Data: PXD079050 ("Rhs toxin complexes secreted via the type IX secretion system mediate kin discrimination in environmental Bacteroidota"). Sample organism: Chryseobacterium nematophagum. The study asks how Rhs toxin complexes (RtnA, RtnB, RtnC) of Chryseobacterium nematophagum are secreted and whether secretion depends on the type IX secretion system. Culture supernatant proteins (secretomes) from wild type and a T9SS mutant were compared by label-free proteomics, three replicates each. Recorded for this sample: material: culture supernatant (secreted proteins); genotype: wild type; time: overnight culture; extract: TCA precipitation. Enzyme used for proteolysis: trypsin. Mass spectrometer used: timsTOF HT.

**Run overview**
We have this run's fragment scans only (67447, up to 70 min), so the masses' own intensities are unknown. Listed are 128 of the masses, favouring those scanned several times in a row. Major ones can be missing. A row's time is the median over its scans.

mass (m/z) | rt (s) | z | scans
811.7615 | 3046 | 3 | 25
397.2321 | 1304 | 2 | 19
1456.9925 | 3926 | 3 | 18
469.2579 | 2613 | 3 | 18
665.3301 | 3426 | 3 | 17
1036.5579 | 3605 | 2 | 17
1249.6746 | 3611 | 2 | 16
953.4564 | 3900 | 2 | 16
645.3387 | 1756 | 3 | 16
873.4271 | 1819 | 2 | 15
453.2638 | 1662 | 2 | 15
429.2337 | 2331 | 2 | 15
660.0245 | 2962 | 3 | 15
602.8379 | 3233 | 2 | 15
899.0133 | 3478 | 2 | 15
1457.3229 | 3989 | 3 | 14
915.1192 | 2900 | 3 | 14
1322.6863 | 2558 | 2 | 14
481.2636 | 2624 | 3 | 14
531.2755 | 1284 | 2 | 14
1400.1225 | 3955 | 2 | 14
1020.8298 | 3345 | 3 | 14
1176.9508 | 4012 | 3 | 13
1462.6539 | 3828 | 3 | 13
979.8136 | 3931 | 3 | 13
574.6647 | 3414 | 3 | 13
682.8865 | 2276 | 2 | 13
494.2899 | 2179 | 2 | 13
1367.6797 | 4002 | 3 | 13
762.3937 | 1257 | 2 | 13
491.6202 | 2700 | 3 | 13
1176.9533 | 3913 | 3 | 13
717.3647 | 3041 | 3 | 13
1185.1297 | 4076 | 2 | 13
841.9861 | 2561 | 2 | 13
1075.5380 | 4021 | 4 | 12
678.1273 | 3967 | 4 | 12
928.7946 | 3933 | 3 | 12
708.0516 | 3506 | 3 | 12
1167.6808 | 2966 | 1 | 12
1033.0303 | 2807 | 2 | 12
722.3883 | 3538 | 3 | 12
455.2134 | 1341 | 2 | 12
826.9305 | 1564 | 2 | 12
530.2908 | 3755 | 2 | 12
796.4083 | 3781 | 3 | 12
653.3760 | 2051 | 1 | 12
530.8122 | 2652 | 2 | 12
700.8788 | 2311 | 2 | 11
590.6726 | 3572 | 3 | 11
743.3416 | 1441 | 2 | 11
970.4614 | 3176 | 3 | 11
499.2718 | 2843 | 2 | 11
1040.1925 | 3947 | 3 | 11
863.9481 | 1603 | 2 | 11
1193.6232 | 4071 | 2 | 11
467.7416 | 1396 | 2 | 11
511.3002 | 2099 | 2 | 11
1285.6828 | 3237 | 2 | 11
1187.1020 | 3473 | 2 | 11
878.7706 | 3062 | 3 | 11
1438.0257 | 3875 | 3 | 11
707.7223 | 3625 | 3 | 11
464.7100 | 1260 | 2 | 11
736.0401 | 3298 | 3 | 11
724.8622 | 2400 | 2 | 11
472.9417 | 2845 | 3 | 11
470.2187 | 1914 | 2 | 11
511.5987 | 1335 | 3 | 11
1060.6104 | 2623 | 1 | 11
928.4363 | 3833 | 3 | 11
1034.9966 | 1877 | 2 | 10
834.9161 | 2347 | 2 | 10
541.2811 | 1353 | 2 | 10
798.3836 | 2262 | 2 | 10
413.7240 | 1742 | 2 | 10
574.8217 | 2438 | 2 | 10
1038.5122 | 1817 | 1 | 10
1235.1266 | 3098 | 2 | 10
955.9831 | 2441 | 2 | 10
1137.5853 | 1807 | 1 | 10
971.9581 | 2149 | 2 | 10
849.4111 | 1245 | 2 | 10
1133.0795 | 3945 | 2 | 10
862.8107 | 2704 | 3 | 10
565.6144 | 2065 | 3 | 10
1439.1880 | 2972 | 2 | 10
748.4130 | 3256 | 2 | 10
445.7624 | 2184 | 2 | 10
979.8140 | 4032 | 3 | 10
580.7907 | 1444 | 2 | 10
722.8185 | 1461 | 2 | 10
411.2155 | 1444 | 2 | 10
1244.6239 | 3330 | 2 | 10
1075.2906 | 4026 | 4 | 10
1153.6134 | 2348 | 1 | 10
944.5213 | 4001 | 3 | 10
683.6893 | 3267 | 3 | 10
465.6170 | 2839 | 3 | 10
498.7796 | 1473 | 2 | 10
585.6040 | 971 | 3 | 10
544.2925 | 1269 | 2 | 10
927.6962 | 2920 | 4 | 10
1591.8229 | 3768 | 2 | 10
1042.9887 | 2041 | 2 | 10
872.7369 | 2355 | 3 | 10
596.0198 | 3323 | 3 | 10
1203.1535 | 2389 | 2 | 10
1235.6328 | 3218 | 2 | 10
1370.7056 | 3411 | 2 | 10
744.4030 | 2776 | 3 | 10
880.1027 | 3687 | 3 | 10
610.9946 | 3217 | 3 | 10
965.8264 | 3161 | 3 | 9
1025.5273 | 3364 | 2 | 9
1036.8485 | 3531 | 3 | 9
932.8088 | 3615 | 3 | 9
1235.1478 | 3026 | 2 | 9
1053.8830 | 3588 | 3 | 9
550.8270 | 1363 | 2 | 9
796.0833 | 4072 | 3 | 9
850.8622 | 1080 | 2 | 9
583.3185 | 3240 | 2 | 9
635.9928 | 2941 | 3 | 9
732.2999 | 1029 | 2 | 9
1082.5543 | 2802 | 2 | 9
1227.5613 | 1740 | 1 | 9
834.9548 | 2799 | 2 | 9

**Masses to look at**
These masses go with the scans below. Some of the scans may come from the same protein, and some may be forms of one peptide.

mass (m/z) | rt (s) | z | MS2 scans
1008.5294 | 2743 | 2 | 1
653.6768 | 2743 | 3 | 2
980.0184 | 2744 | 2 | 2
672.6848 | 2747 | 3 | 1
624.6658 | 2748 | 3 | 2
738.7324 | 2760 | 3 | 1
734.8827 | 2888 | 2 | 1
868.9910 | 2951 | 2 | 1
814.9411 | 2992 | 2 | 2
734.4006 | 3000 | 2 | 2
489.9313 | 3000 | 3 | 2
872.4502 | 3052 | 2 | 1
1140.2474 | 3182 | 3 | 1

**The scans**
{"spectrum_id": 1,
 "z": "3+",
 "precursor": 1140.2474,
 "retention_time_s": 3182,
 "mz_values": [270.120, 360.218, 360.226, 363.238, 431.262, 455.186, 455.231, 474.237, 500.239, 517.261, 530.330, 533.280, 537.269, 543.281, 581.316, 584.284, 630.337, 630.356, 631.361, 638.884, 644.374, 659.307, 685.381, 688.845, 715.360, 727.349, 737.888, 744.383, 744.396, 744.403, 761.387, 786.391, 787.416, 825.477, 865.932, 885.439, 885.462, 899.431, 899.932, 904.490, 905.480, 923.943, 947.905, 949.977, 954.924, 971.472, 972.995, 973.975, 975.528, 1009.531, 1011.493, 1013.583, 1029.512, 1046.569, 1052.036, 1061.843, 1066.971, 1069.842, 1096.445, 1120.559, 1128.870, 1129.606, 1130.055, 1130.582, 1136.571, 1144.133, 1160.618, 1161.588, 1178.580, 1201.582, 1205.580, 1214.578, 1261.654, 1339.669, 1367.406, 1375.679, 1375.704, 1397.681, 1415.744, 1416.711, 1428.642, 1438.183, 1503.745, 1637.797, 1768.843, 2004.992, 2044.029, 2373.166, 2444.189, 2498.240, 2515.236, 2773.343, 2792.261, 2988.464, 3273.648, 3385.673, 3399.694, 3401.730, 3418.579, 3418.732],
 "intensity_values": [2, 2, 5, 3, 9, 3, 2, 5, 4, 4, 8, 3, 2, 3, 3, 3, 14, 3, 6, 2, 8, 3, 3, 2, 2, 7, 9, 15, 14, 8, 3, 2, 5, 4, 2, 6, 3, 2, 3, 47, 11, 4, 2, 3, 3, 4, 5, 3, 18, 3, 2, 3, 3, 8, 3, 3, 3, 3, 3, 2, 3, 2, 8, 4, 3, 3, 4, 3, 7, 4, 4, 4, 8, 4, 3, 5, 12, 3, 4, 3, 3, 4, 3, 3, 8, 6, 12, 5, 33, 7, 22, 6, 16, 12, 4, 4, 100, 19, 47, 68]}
Fragment matches: y3 360.23, y4 431.26, y5 530.33, y6 644.37, y8 904.49, y9 975.53, y10 1046.57, y11 1160.62, y12 1261.65, y13 1375.70, y14(2+) 737.89, y15(2+) 787.42, y19(2+) 1052.04, b7 744.38, b10 1029.51, b14 1415.74, b19 2044.03, b22 2373.17, b23 2444.19, b24 2515.24, b28 2988.46, b24-NH3 2498.24, precursor 3418.73, PYNV internal 474.24
Putative IDs:
1) ISTTQVNPSTSSLVEWDVVNTNAAPYNVANVK, 99%
Protein: T9SS C-terminal target domain-containing protein (D1632_17430, A0A3M7L5T4)

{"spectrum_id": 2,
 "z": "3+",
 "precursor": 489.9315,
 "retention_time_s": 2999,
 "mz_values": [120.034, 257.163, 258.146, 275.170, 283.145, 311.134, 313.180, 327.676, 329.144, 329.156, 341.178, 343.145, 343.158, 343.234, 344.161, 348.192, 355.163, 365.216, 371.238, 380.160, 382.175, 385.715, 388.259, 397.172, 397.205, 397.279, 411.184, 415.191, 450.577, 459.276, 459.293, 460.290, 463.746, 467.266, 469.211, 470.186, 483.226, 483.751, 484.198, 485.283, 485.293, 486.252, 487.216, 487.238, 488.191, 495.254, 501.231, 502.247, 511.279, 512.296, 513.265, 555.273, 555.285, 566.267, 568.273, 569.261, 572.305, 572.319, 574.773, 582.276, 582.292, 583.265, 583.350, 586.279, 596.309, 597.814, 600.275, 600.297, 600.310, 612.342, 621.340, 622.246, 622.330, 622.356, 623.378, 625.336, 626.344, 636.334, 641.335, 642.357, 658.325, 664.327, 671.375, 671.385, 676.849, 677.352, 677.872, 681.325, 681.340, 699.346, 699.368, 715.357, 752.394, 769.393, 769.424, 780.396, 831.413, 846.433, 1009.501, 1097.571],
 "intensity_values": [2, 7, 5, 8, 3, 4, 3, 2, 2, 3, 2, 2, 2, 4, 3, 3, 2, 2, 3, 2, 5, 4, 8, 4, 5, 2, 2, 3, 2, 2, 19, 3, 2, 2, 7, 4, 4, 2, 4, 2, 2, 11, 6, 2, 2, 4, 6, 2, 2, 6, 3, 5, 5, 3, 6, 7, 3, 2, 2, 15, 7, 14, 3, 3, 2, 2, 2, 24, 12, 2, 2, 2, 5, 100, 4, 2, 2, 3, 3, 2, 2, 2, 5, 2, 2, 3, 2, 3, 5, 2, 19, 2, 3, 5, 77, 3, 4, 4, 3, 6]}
Fragment matches: y2 275.17, y3 388.26, y4 459.29, y5 622.36, y6 769.42, y9 1097.57, y11(2+) 641.34, b3 258.15, b5 486.25, b6 600.30, b7 699.37, b8 846.43, b9 1009.50, y6-NH3 752.39, b6-H2O 582.29, b6-NH3 583.27, a6 572.31, a7 671.38, DNV internal 329.14, IDN internal 343.16, YAI internal 348.19, FYA internal 382.18
Putative IDs:
1) VSAIDNVFYAIQK, 99%
Protein: T9SS C-terminal target domain-containing protein (D1632_17430, A0A3M7L5T4)

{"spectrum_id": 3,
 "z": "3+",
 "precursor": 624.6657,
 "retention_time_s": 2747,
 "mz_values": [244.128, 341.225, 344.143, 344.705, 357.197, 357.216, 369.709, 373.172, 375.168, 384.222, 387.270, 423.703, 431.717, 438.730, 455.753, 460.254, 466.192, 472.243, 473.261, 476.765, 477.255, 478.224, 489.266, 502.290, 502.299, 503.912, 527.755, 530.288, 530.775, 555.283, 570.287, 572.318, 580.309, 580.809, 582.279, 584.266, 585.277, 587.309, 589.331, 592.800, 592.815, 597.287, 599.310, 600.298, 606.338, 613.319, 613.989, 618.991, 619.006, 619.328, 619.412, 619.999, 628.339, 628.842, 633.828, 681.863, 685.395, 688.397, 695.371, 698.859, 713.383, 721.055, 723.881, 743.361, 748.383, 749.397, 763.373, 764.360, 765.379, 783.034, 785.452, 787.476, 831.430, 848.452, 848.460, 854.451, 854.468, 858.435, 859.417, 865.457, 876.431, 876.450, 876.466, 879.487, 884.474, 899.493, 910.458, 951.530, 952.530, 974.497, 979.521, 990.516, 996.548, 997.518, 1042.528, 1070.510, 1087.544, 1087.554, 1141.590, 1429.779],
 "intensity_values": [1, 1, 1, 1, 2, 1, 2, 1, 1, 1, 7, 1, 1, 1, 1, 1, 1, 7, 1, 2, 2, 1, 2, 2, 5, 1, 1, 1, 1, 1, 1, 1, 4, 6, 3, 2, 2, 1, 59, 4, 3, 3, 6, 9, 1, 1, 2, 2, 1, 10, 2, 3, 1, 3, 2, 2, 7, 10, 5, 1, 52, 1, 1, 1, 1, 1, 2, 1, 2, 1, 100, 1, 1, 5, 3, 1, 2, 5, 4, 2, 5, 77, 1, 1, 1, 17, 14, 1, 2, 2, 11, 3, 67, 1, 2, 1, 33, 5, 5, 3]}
Fragment matches: y3 387.27, y4 502.30, y5 589.33, y6 688.40, y6(2+) 344.71, y7 785.45, y8 899.49, y9 996.55, y10(2+) 580.31, b2 244.13, b3 373.17, b4 472.24, b5 600.30, b6 713.38, b6(2+) 357.20, b7 876.45, b7(2+) 438.73, b9 1087.54, b10(2+) 592.80, b13(2+) 743.36, y7-H2O(2+) 384.22, y9-NH3 979.52, y10-H2O 1141.59, y11-NH3(2+) 628.34, b5-H2O 582.28, b6-H2O 695.37, b7-H2O 858.44, b7-NH3 859.42, b9-NH3 1070.51, b11-NH3(2+) 633.83, a7 848.45, precursor-NH3(3+) 618.99, DEV internal 344.14, YPN internal 375.17, y10(2+) isotope 580.81
Putative IDs:
1) KDEVQLYPNPVSDVLR, 99%
Protein: T9SS C-terminal target domain-containing protein (D1632_17430, A0A3M7L5T4)

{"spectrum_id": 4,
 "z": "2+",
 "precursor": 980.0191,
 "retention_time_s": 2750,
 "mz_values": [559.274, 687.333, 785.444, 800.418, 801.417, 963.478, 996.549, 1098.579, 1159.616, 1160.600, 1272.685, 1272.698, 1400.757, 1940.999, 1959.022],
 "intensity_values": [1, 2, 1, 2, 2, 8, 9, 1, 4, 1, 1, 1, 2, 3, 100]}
Compared with scan 3, the neutral mass is about 87.05 Da heavier. The peaks in common include that scan's y9. Shifted by that mass: scan 3's b5 to 687.33 (b6 here), b6 to 800.42 (b7 here), b7 to 963.48 (b8 here).
Fragment matches: y9 996.55, y10 1159.62, y11 1272.70, y12 1400.76, b5 559.27, b6 687.33, b7 800.42, b8 963.48, precursor 1959.02
Putative IDs:
1) SKDEVQLYPNPVSDVLR, 90%
Protein: T9SS C-terminal target domain-containing protein (D1632_17430, A0A3M7L5T4)

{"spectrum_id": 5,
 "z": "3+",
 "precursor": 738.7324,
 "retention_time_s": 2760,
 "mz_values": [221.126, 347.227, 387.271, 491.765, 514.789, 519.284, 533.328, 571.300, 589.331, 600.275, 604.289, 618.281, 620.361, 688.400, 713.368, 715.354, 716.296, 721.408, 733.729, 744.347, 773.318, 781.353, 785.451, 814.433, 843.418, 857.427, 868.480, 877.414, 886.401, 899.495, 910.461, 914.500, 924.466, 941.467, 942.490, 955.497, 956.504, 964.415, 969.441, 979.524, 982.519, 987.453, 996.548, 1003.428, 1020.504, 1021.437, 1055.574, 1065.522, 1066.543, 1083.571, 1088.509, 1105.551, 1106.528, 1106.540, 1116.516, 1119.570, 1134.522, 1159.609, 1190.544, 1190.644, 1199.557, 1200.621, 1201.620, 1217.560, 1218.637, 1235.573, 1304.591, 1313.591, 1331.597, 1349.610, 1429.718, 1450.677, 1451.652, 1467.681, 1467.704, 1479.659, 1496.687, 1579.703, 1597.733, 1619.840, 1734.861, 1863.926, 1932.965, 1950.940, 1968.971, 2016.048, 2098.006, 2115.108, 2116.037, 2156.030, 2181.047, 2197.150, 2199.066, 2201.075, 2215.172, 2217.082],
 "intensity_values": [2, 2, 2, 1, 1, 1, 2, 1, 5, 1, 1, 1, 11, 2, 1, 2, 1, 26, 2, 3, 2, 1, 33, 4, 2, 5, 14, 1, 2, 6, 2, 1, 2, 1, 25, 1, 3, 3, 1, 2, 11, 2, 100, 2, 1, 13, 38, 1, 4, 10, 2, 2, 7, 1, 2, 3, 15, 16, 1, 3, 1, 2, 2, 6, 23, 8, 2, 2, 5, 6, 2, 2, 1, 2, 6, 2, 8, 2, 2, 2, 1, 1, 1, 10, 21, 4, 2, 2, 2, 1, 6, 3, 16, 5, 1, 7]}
Relative to scan 4, this peptide measures about 255.15 Da heavier. Recurring here: scan 4's y9 and y10. Shifted by that mass: scan 4's b5 to 814.43 (b8 here), b6 to 942.49 (b9 here), b7 to 1055.57 (b10 here), b8 to 1218.64 (b11 here).
Fragment matches: y3 387.27, y5 589.33, y6 688.40, y7 785.45, y8 899.50, y9 996.55, y10 1159.61, y18 2016.05, y19 2115.11, b8 814.43, b9 942.49, b10 1055.57, b11 1218.64, y9-NH3 979.52, y10-H2O(2+) 571.30, b10-H2O(2+) 519.28, b11-H2O 1200.62, b11-NH3 1201.62, a9 914.50, a11 1190.64
Putative IDs:
1) VVGSKDEVQLYPNPVSDVLR, 99%
Protein: T9SS C-terminal target domain-containing protein (D1632_17430, A0A3M7L5T4)

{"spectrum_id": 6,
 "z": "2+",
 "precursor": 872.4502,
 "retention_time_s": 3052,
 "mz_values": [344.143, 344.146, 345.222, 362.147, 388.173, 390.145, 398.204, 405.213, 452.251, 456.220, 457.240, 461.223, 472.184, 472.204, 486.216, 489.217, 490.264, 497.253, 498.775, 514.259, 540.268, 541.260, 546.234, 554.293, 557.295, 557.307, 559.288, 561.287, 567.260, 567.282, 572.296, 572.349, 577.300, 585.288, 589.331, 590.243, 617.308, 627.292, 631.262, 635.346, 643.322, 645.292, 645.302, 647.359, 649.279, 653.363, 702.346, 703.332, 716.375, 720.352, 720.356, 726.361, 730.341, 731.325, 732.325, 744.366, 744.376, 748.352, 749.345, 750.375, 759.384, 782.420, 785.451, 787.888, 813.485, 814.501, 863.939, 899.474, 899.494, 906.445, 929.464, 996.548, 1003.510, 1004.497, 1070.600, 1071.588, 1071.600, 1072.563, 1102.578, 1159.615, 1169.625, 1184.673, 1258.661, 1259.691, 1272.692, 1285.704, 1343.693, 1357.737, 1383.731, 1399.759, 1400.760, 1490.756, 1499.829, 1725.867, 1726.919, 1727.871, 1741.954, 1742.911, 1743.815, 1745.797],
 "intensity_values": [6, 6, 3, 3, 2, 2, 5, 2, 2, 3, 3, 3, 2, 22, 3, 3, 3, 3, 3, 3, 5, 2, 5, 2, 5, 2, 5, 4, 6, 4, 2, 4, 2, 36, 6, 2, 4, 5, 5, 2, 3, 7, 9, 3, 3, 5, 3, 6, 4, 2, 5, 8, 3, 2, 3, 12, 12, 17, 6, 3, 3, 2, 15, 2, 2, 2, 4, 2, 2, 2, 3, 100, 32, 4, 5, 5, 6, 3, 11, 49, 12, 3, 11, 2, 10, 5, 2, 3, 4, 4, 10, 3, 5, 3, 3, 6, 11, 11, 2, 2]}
Compared with scan 3, the neutral mass is about 128.09 Da lighter. Recurring here: scan 3's y5, y7, y8 and y9. Shifted by that mass: scan 3's b4 to 344.15 (b3 here), b5 to 472.20 (b4 here), b6 to 585.29 (b5 here), b7 to 748.35 (b6 here).
Fragment matches: y5 589.33, y7 785.45, y8 899.49, y9 996.55, y9(2+) 498.78, y10 1159.62, y11 1272.69, y12 1400.76, y13 1499.83, b3 344.15, b4 472.20, b5 585.29, b6 748.35, y9-NH3(2+) 490.26, y12-NH3 1383.73, b5-H2O 567.28, b6-H2O 730.34, b6-NH3 731.33, a5 557.30, a6 720.36, precursor-NH3(2+) 863.94, NPVS internal 398.20, QLY internal 405.21
Putative IDs:
1) DEVQLYPNPVSDVLR, 99%
Protein: T9SS C-terminal target domain-containing protein (D1632_17430, A0A3M7L5T4)

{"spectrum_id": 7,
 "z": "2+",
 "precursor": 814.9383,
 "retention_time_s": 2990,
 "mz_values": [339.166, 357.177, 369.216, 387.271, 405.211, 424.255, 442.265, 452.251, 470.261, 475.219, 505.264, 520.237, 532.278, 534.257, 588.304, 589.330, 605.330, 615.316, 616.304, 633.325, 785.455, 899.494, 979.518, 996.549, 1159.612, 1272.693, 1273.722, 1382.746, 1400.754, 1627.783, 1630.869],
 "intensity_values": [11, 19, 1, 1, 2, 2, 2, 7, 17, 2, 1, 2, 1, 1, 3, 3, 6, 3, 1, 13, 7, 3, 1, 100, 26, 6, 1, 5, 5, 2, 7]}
Compared with scan 6, this peptide measures about 115.02 Da lighter. Recurring here: scan 6's y5, y7, y8, y9, y10, y11 and y12. Moved by the same mass: that scan's b4 to 357.18 (b3 here), b5 to 470.26 (b4 here), b6 to 633.33 (b5 here).
Fragment matches: y3 387.27, y5 589.33, y7 785.46, y8 899.49, y9 996.55, y10 1159.61, y11 1272.69, y12 1400.75, b3 357.18, b4 470.26, b5 633.33, y9-NH3 979.52, y12-H2O 1382.75, b3-H2O 339.17, b4-H2O 452.25, b5-H2O 615.32, b5-NH3 616.30, a4 442.27, a5 605.33, QLY internal 405.21
Putative IDs:
1) EVQLYPNPVSDVLR, 99%
Protein: T9SS C-terminal target domain-containing protein (D1632_17430, A0A3M7L5T4)

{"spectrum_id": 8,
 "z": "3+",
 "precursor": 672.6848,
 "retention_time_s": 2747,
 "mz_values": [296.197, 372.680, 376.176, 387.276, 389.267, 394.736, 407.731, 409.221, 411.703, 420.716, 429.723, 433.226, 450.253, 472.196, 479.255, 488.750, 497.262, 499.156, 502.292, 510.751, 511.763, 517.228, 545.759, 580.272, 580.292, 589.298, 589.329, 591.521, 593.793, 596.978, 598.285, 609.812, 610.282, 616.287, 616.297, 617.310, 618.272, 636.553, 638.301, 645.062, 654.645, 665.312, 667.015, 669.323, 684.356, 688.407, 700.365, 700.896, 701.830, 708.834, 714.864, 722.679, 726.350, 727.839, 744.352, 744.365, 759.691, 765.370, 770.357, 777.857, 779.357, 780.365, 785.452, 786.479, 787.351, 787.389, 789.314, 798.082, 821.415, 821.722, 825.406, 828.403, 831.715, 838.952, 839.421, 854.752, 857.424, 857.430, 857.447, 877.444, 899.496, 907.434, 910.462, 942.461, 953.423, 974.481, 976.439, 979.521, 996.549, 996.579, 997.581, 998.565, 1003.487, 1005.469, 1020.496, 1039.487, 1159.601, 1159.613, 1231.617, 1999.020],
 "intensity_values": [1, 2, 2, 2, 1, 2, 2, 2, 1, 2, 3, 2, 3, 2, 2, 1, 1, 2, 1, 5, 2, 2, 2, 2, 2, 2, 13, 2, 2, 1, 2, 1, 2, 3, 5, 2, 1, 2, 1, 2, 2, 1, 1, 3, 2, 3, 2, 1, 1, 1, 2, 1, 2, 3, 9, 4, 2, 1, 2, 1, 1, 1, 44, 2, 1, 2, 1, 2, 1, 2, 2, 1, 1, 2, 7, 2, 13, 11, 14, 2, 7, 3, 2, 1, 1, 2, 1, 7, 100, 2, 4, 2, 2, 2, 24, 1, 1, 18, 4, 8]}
Against scan 4, the neutral mass is about 57.01 Da heavier. Recurring here: that scan's y9 and y10. Moved by the same mass: that scan's b5 to 616.30 (b6 here), b6 to 744.35 (b7 here), b7 to 857.43 (b8 here), b8 to 1020.50 (b9 here).
Fragment matches: y3 387.28, y4 502.29, y5 589.33, y6 688.41, y7 785.45, y8 899.50, y8(2+) 450.25, y9 996.55, y10 1159.61, b5 517.23, b6 616.30, b7 744.35, b7(2+) 372.68, b8 857.43, b9 1020.50, b9(2+) 510.75, b11 1231.62, y9-NH3 979.52, b6-H2O 598.29, b7-H2O 726.35, b8-H2O 839.42, b8-NH3(2+) 420.72, b9-NH3 1003.49, precursor-NH3(3+) 667.02, PNPVSD internal 610.28
Putative IDs:
1) GSKDEVQLYPNPVSDVLR, 99%
Protein: T9SS C-terminal target domain-containing protein (D1632_17430, A0A3M7L5T4)

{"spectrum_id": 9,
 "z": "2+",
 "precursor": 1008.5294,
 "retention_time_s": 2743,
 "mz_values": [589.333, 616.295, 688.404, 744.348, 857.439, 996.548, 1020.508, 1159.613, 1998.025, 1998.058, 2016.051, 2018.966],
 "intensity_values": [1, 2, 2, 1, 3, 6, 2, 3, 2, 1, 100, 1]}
Same neutral mass as scan 8, at another charge and at about the same time. The peaks in common include that scan's b6, b7, b8, b9, y5, y6, y9 and y10.
Fragment matches: y5 589.33, y6 688.40, y9 996.55, y10 1159.61, b6 616.30, b7 744.35, b8 857.44, b9 1020.51, precursor 2016.05
Putative IDs:
1) GSKDEVQLYPNPVSDVLR, 90%
Protein: T9SS C-terminal target domain-containing protein (D1632_17430, A0A3M7L5T4)

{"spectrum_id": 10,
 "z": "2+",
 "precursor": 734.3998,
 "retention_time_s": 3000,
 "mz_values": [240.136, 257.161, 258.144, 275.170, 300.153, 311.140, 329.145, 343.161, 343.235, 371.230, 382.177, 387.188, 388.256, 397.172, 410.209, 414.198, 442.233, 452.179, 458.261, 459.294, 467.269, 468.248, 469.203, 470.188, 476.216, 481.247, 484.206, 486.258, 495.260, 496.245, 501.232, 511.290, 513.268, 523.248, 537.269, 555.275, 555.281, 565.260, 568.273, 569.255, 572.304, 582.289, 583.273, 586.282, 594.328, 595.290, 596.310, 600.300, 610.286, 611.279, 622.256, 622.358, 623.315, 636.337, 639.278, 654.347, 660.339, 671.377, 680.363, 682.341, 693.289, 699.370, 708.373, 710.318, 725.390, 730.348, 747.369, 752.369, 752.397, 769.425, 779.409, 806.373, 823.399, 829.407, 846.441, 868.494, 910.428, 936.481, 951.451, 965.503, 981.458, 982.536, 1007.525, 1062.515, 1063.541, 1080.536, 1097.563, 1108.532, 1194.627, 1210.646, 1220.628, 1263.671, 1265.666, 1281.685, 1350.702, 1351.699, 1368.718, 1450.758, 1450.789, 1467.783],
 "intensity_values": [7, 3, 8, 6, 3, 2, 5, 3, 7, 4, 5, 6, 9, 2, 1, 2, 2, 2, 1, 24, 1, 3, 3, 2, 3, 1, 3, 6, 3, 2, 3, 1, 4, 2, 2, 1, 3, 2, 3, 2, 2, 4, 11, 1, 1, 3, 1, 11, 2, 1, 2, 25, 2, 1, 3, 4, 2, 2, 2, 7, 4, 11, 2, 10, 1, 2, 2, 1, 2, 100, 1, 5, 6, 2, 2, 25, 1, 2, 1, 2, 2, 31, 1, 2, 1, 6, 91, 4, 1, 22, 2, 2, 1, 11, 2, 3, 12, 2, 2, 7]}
Same neutral mass as scan 2, in a different charge state and at about the same time. The peaks in common include that scan's b7, b8, y2, y3, y4, y5, y6 and y9.
Fragment matches: y2 275.17, y3 388.26, y4 459.29, y5 622.36, y6 769.43, y7 868.49, y8 982.54, y9 1097.56, y10 1210.65, y11 1281.69, y12 1368.72, b3 258.14, b4 371.23, b5 486.26, b6 600.30, b7 699.37, b8 846.44, b10 1080.54, y2-H2O 257.16, y6-NH3 752.40, y8-NH3 965.50, y11-H2O 1263.67, y12-H2O 1350.70, y12-NH3 1351.70, b3-H2O 240.14, b5-H2O 468.25, b6-H2O 582.29, b6-NH3 583.27, b7-NH3 682.34, b8-NH3 829.41, a4 343.24, a5 458.26, a6 572.30, a7 671.38, precursor-H2O(2+) 725.39, precursor 1467.78, FY internal 311.14, DNV internal 329.15, IDN internal 343.16, FYA internal 382.18, SAID internal 387.19, VFY internal 410.21, AIDN internal 414.20, IDNV internal 442.23, DNVF internal 476.22, VFYA internal 481.25, FYAI internal 495.26
Putative IDs:
1) VSAIDNVFYAIQK, 99%
Protein: T9SS C-terminal target domain-containing protein (D1632_17430, A0A3M7L5T4)

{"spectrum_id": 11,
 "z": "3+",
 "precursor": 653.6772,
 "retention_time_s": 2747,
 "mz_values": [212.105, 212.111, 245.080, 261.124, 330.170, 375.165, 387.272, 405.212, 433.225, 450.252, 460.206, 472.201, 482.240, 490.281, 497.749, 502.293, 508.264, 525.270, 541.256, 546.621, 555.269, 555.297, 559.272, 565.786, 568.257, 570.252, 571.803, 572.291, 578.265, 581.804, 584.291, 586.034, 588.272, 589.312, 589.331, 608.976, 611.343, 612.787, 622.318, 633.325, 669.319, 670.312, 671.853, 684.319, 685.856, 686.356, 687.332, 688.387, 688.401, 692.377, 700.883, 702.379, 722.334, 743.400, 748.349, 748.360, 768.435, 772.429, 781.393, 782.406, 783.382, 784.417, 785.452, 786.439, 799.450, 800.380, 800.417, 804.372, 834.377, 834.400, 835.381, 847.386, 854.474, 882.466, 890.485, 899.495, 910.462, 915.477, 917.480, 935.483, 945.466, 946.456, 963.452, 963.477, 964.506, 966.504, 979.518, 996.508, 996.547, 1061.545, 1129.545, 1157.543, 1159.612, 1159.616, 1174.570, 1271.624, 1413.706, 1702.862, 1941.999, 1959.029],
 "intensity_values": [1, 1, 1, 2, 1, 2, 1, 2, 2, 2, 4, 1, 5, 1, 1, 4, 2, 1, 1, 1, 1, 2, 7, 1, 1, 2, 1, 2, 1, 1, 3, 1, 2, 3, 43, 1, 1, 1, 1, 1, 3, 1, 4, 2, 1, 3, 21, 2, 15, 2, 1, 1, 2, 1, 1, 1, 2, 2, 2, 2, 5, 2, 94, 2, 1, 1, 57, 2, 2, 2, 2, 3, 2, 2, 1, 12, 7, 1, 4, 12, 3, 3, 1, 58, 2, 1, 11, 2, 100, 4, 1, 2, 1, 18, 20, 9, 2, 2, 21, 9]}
The same neutral mass as scan 4, in a different charge state and at about the same time. Recurring here: scan 4's b5, b6, b7, b8, y9 and y10.
Fragment matches: y3 387.27, y4 502.29, y5 589.33, y6 688.40, y7 785.45, y8 899.50, y8(2+) 450.25, y9 996.55, y10 1159.61, y12(2+) 700.88, b4 460.21, b5 559.27, b6 687.33, b7 800.42, b8 963.48, b8(2+) 482.24, b10 1174.57, b11 1271.62, b12(2+) 685.86, y7-NH3 768.44, y8-NH3 882.47, y9-NH3 979.52, y10-NH3(2+) 571.80, y12-NH3(2+) 692.38, b5-H2O 541.26, b6-H2O 669.32, b6-NH3 670.31, b7-H2O 782.41, b7-NH3 783.38, b8-H2O 945.47, b8-NH3 946.46, b10-NH3 1157.54, a8 935.48, precursor 1959.03, PN internal 212.11, YP internal 261.12, YPN internal 375.17, QLY internal 405.21, DEVQ internal 472.20, PVSDVL internal 611.34
Putative IDs:
1) SKDEVQLYPNPVSDVLR, 99%
Protein: T9SS C-terminal target domain-containing protein (D1632_17430, A0A3M7L5T4)

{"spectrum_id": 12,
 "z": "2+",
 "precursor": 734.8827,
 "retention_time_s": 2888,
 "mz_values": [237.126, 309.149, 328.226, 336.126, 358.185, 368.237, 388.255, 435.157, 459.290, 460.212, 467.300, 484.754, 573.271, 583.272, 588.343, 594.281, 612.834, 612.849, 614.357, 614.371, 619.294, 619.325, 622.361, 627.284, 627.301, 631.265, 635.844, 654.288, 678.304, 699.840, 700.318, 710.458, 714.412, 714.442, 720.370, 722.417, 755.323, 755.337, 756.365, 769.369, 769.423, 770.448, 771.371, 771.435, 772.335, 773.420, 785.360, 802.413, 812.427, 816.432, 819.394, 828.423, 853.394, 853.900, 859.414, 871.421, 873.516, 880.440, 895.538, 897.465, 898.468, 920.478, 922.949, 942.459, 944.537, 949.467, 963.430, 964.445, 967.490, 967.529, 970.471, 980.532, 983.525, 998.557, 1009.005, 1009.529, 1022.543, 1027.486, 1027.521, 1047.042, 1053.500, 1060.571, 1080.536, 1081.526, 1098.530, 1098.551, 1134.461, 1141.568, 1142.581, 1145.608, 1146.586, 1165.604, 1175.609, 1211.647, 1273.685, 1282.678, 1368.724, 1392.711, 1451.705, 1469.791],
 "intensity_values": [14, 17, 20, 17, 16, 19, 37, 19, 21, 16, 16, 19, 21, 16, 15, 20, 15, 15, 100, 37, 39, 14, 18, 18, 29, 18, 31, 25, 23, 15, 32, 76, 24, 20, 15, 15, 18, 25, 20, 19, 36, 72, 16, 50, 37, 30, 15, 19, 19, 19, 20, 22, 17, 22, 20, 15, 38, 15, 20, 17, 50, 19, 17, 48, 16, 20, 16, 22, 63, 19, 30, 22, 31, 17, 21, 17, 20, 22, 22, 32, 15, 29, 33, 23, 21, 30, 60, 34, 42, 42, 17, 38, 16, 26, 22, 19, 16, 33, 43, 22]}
Against scan 10, the neutral mass is about 0.97 Da heavier. Shared peaks include that scan's y3, y4, y5 and y6. Shifted by that mass: scan 10's b10 to 1081.53, y9 to 1098.55, y11 to 1282.68.
Fragment matches: y3 388.26, y4 459.29, y5 622.36, y6 769.42, y8 983.53, y9 1098.55, y10 1211.65, y11 1282.68, b10 1081.53, y9-H2O 1080.54, b6-H2O 583.27
Putative IDs:
1) VSAIDN[+0.9840]VFYAIQK, 80%
Protein: T9SS C-terminal target domain-containing protein (D1632_17430, A0A3M7L5T4), if the peptide is right

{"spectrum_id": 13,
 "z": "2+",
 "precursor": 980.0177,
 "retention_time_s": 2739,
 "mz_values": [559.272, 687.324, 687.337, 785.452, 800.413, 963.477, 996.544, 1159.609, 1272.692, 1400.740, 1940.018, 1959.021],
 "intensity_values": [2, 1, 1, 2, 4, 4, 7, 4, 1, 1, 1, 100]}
The same precursor as scan 4 and at about the same time. Shared peaks include that scan's b5, b7, b8, y9, y10, y11 and y12.
Fragment matches: y7 785.45, y9 996.54, y10 1159.61, y11 1272.69, y12 1400.74, b5 559.27, b7 800.41, b8 963.48, precursor 1959.02
Putative IDs:
1) SKDEVQLYPNPVSDVLR, 90%
Protein: T9SS C-terminal target domain-containing protein (D1632_17430, A0A3M7L5T4)

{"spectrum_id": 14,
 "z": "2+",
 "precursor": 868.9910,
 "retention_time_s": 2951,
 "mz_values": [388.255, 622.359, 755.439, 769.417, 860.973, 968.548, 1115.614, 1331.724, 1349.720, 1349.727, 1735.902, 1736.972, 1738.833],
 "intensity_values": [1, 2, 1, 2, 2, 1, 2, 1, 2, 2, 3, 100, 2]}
Against scan 10, the neutral mass is about 269.18 Da heavier. Recurring here: that scan's y3, y5 and y6. Shifted by that mass: that scan's b5 to 755.44 (b7 here), b7 to 968.55 (b9 here), b8 to 1115.61 (b10 here), b10 to 1349.72 (b12 here).
Fragment matches: y3 388.26, y5 622.36, y6 769.42, b7 755.44, b9 968.55, b10 1115.61, b12 1349.72, b12-H2O 1331.72, precursor 1736.97
Putative IDs:
1) LRVSAIDNVFYAIQK, 90%
Protein: T9SS C-terminal target domain-containing protein (D1632_17430, A0A3M7L5T4)

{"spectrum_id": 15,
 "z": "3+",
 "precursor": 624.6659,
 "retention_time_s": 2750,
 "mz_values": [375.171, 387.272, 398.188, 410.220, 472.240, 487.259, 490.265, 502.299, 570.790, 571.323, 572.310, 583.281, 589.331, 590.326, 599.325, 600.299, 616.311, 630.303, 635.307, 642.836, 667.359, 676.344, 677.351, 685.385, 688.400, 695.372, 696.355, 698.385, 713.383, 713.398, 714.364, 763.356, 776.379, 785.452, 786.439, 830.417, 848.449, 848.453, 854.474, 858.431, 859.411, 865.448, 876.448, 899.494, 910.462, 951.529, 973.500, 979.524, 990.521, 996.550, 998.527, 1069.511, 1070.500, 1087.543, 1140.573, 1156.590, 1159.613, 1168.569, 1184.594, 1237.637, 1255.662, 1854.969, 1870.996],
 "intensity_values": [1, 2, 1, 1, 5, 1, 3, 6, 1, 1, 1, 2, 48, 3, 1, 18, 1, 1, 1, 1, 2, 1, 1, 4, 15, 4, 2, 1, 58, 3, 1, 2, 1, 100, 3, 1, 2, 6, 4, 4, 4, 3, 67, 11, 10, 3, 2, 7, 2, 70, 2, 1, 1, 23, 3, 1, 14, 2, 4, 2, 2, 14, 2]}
Same precursor as scan 3 and at about the same time. Recurring here: scan 3's b9, y3, y4, y5, y6, y7, y8 and y9.
Fragment matches: y3 387.27, y4 502.30, y5 589.33, y6 688.40, y7 785.45, y8 899.49, y9 996.55, y10 1159.61, b4 472.24, b5 600.30, b6 713.38, b7 876.45, b8 973.50, b8(2+) 487.26, b9 1087.54, b10 1184.59, y5-H2O 571.32, y5-NH3 572.31, y9-NH3 979.52, y9-NH3(2+) 490.27, y11-NH3 1255.66, b6-H2O 695.37, b6-NH3 696.36, b7-H2O 858.43, a6 685.39, a7 848.45
Putative IDs:
1) KDEVQLYPNPVSDVLR, 99%
Protein: T9SS C-terminal target domain-containing protein (D1632_17430, A0A3M7L5T4)

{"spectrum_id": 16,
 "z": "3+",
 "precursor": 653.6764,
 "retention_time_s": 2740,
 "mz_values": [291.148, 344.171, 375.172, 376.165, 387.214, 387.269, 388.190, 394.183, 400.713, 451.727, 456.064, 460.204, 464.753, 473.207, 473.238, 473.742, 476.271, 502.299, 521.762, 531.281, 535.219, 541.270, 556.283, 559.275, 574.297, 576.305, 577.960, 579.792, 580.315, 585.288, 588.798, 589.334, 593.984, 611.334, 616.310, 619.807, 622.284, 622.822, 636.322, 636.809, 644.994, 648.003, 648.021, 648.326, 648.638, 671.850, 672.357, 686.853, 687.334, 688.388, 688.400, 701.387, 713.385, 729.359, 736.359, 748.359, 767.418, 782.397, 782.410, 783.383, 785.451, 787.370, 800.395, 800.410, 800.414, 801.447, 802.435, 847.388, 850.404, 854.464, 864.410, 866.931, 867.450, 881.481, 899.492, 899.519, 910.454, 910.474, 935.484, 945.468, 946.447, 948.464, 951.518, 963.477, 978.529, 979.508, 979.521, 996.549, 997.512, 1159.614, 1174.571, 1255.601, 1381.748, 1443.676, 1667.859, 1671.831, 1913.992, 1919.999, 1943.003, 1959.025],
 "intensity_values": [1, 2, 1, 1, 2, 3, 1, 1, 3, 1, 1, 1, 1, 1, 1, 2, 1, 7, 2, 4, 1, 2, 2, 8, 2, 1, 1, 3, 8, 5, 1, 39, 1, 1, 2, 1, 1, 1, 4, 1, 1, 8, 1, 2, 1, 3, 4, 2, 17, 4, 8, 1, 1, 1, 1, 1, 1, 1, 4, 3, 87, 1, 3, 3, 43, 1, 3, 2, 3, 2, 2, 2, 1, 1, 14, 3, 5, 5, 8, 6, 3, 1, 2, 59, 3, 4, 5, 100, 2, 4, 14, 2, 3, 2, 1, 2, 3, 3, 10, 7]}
Same precursor as scan 11 and at about the same time. Shared peaks include scan 11's y3, y4, y5, y6, y7, y8, y9 and y10.
Fragment matches: y3 387.27, y4 502.30, y5 589.33, y6 688.40, y7 785.45, y8 899.49, y9 996.55, y10 1159.61, y10(2+) 580.32, b4 460.20, b5 559.28, b6 687.33, b6(2+) 344.17, b7 800.41, b7(2+) 400.71, b8 963.48, b10 1174.57, b11(2+) 636.32, b13(2+) 729.36, b15 1671.83, y8-H2O 881.48, y9-H2O 978.53, y9-NH3 979.52, b5-H2O 541.27, b7-H2O 782.41, b7-NH3 783.38, b8-H2O 945.47, b8-NH3 946.45, b8-H2O(2+) 473.24, b9-H2O(2+) 521.76, a5 531.28, a8 935.48, precursor-NH3(3+) 648.00, precursor 1959.03
Putative IDs:
1) SKDEVQLYPNPVSDVLR, 99%
Protein: T9SS C-terminal target domain-containing protein (D1632_17430, A0A3M7L5T4)

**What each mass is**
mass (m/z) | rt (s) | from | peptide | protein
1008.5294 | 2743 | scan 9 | GSKDEVQLYPNPVSDVLR | T9SS C-terminal target domain-containing protein (A0A3M7L5T4)
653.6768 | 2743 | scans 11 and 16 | SKDEVQLYPNPVSDVLR | T9SS C-terminal target domain-containing protein (A0A3M7L5T4)
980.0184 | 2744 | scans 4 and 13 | SKDEVQLYPNPVSDVLR | T9SS C-terminal target domain-containing protein (A0A3M7L5T4)
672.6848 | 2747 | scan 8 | GSKDEVQLYPNPVSDVLR | T9SS C-terminal target domain-containing protein (A0A3M7L5T4)
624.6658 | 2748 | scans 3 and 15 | KDEVQLYPNPVSDVLR | T9SS C-terminal target domain-containing protein (A0A3M7L5T4)
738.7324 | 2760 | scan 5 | VVGSKDEVQLYPNPVSDVLR | T9SS C-terminal target domain-containing protein (A0A3M7L5T4)
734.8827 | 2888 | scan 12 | VSAIDN[+0.9840]VFYAIQK (uncertain) | T9SS C-terminal target domain-containing protein (A0A3M7L5T4), if the peptide is right
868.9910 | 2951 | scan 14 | LRVSAIDNVFYAIQK | T9SS C-terminal target domain-containing protein (A0A3M7L5T4)
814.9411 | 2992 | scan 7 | EVQLYPNPVSDVLR | T9SS C-terminal target domain-containing protein (A0A3M7L5T4)
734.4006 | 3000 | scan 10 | VSAIDNVFYAIQK | T9SS C-terminal target domain-containing protein (A0A3M7L5T4)
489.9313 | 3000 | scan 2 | VSAIDNVFYAIQK | T9SS C-terminal target domain-containing protein (A0A3M7L5T4)
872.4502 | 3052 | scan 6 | DEVQLYPNPVSDVLR | T9SS C-terminal target domain-containing protein (A0A3M7L5T4)
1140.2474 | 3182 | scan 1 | ISTTQVNPSTSSLVEWDVVNTNAAPYNVANVK | T9SS C-terminal target domain-containing protein (A0A3M7L5T4)

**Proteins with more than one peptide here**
- Scans 1, 2, 3, 4, 5, 6, 7, 8, 9, 10, 11, 13, 14, 15 and 16: 9 peptides of T9SS C-terminal target domain-containing protein (D1632_17430, A0A3M7L5T4). These scans cover residues 550-581, 620-634 and 890-909 of its 968 residues. Scan 12 may belong here too.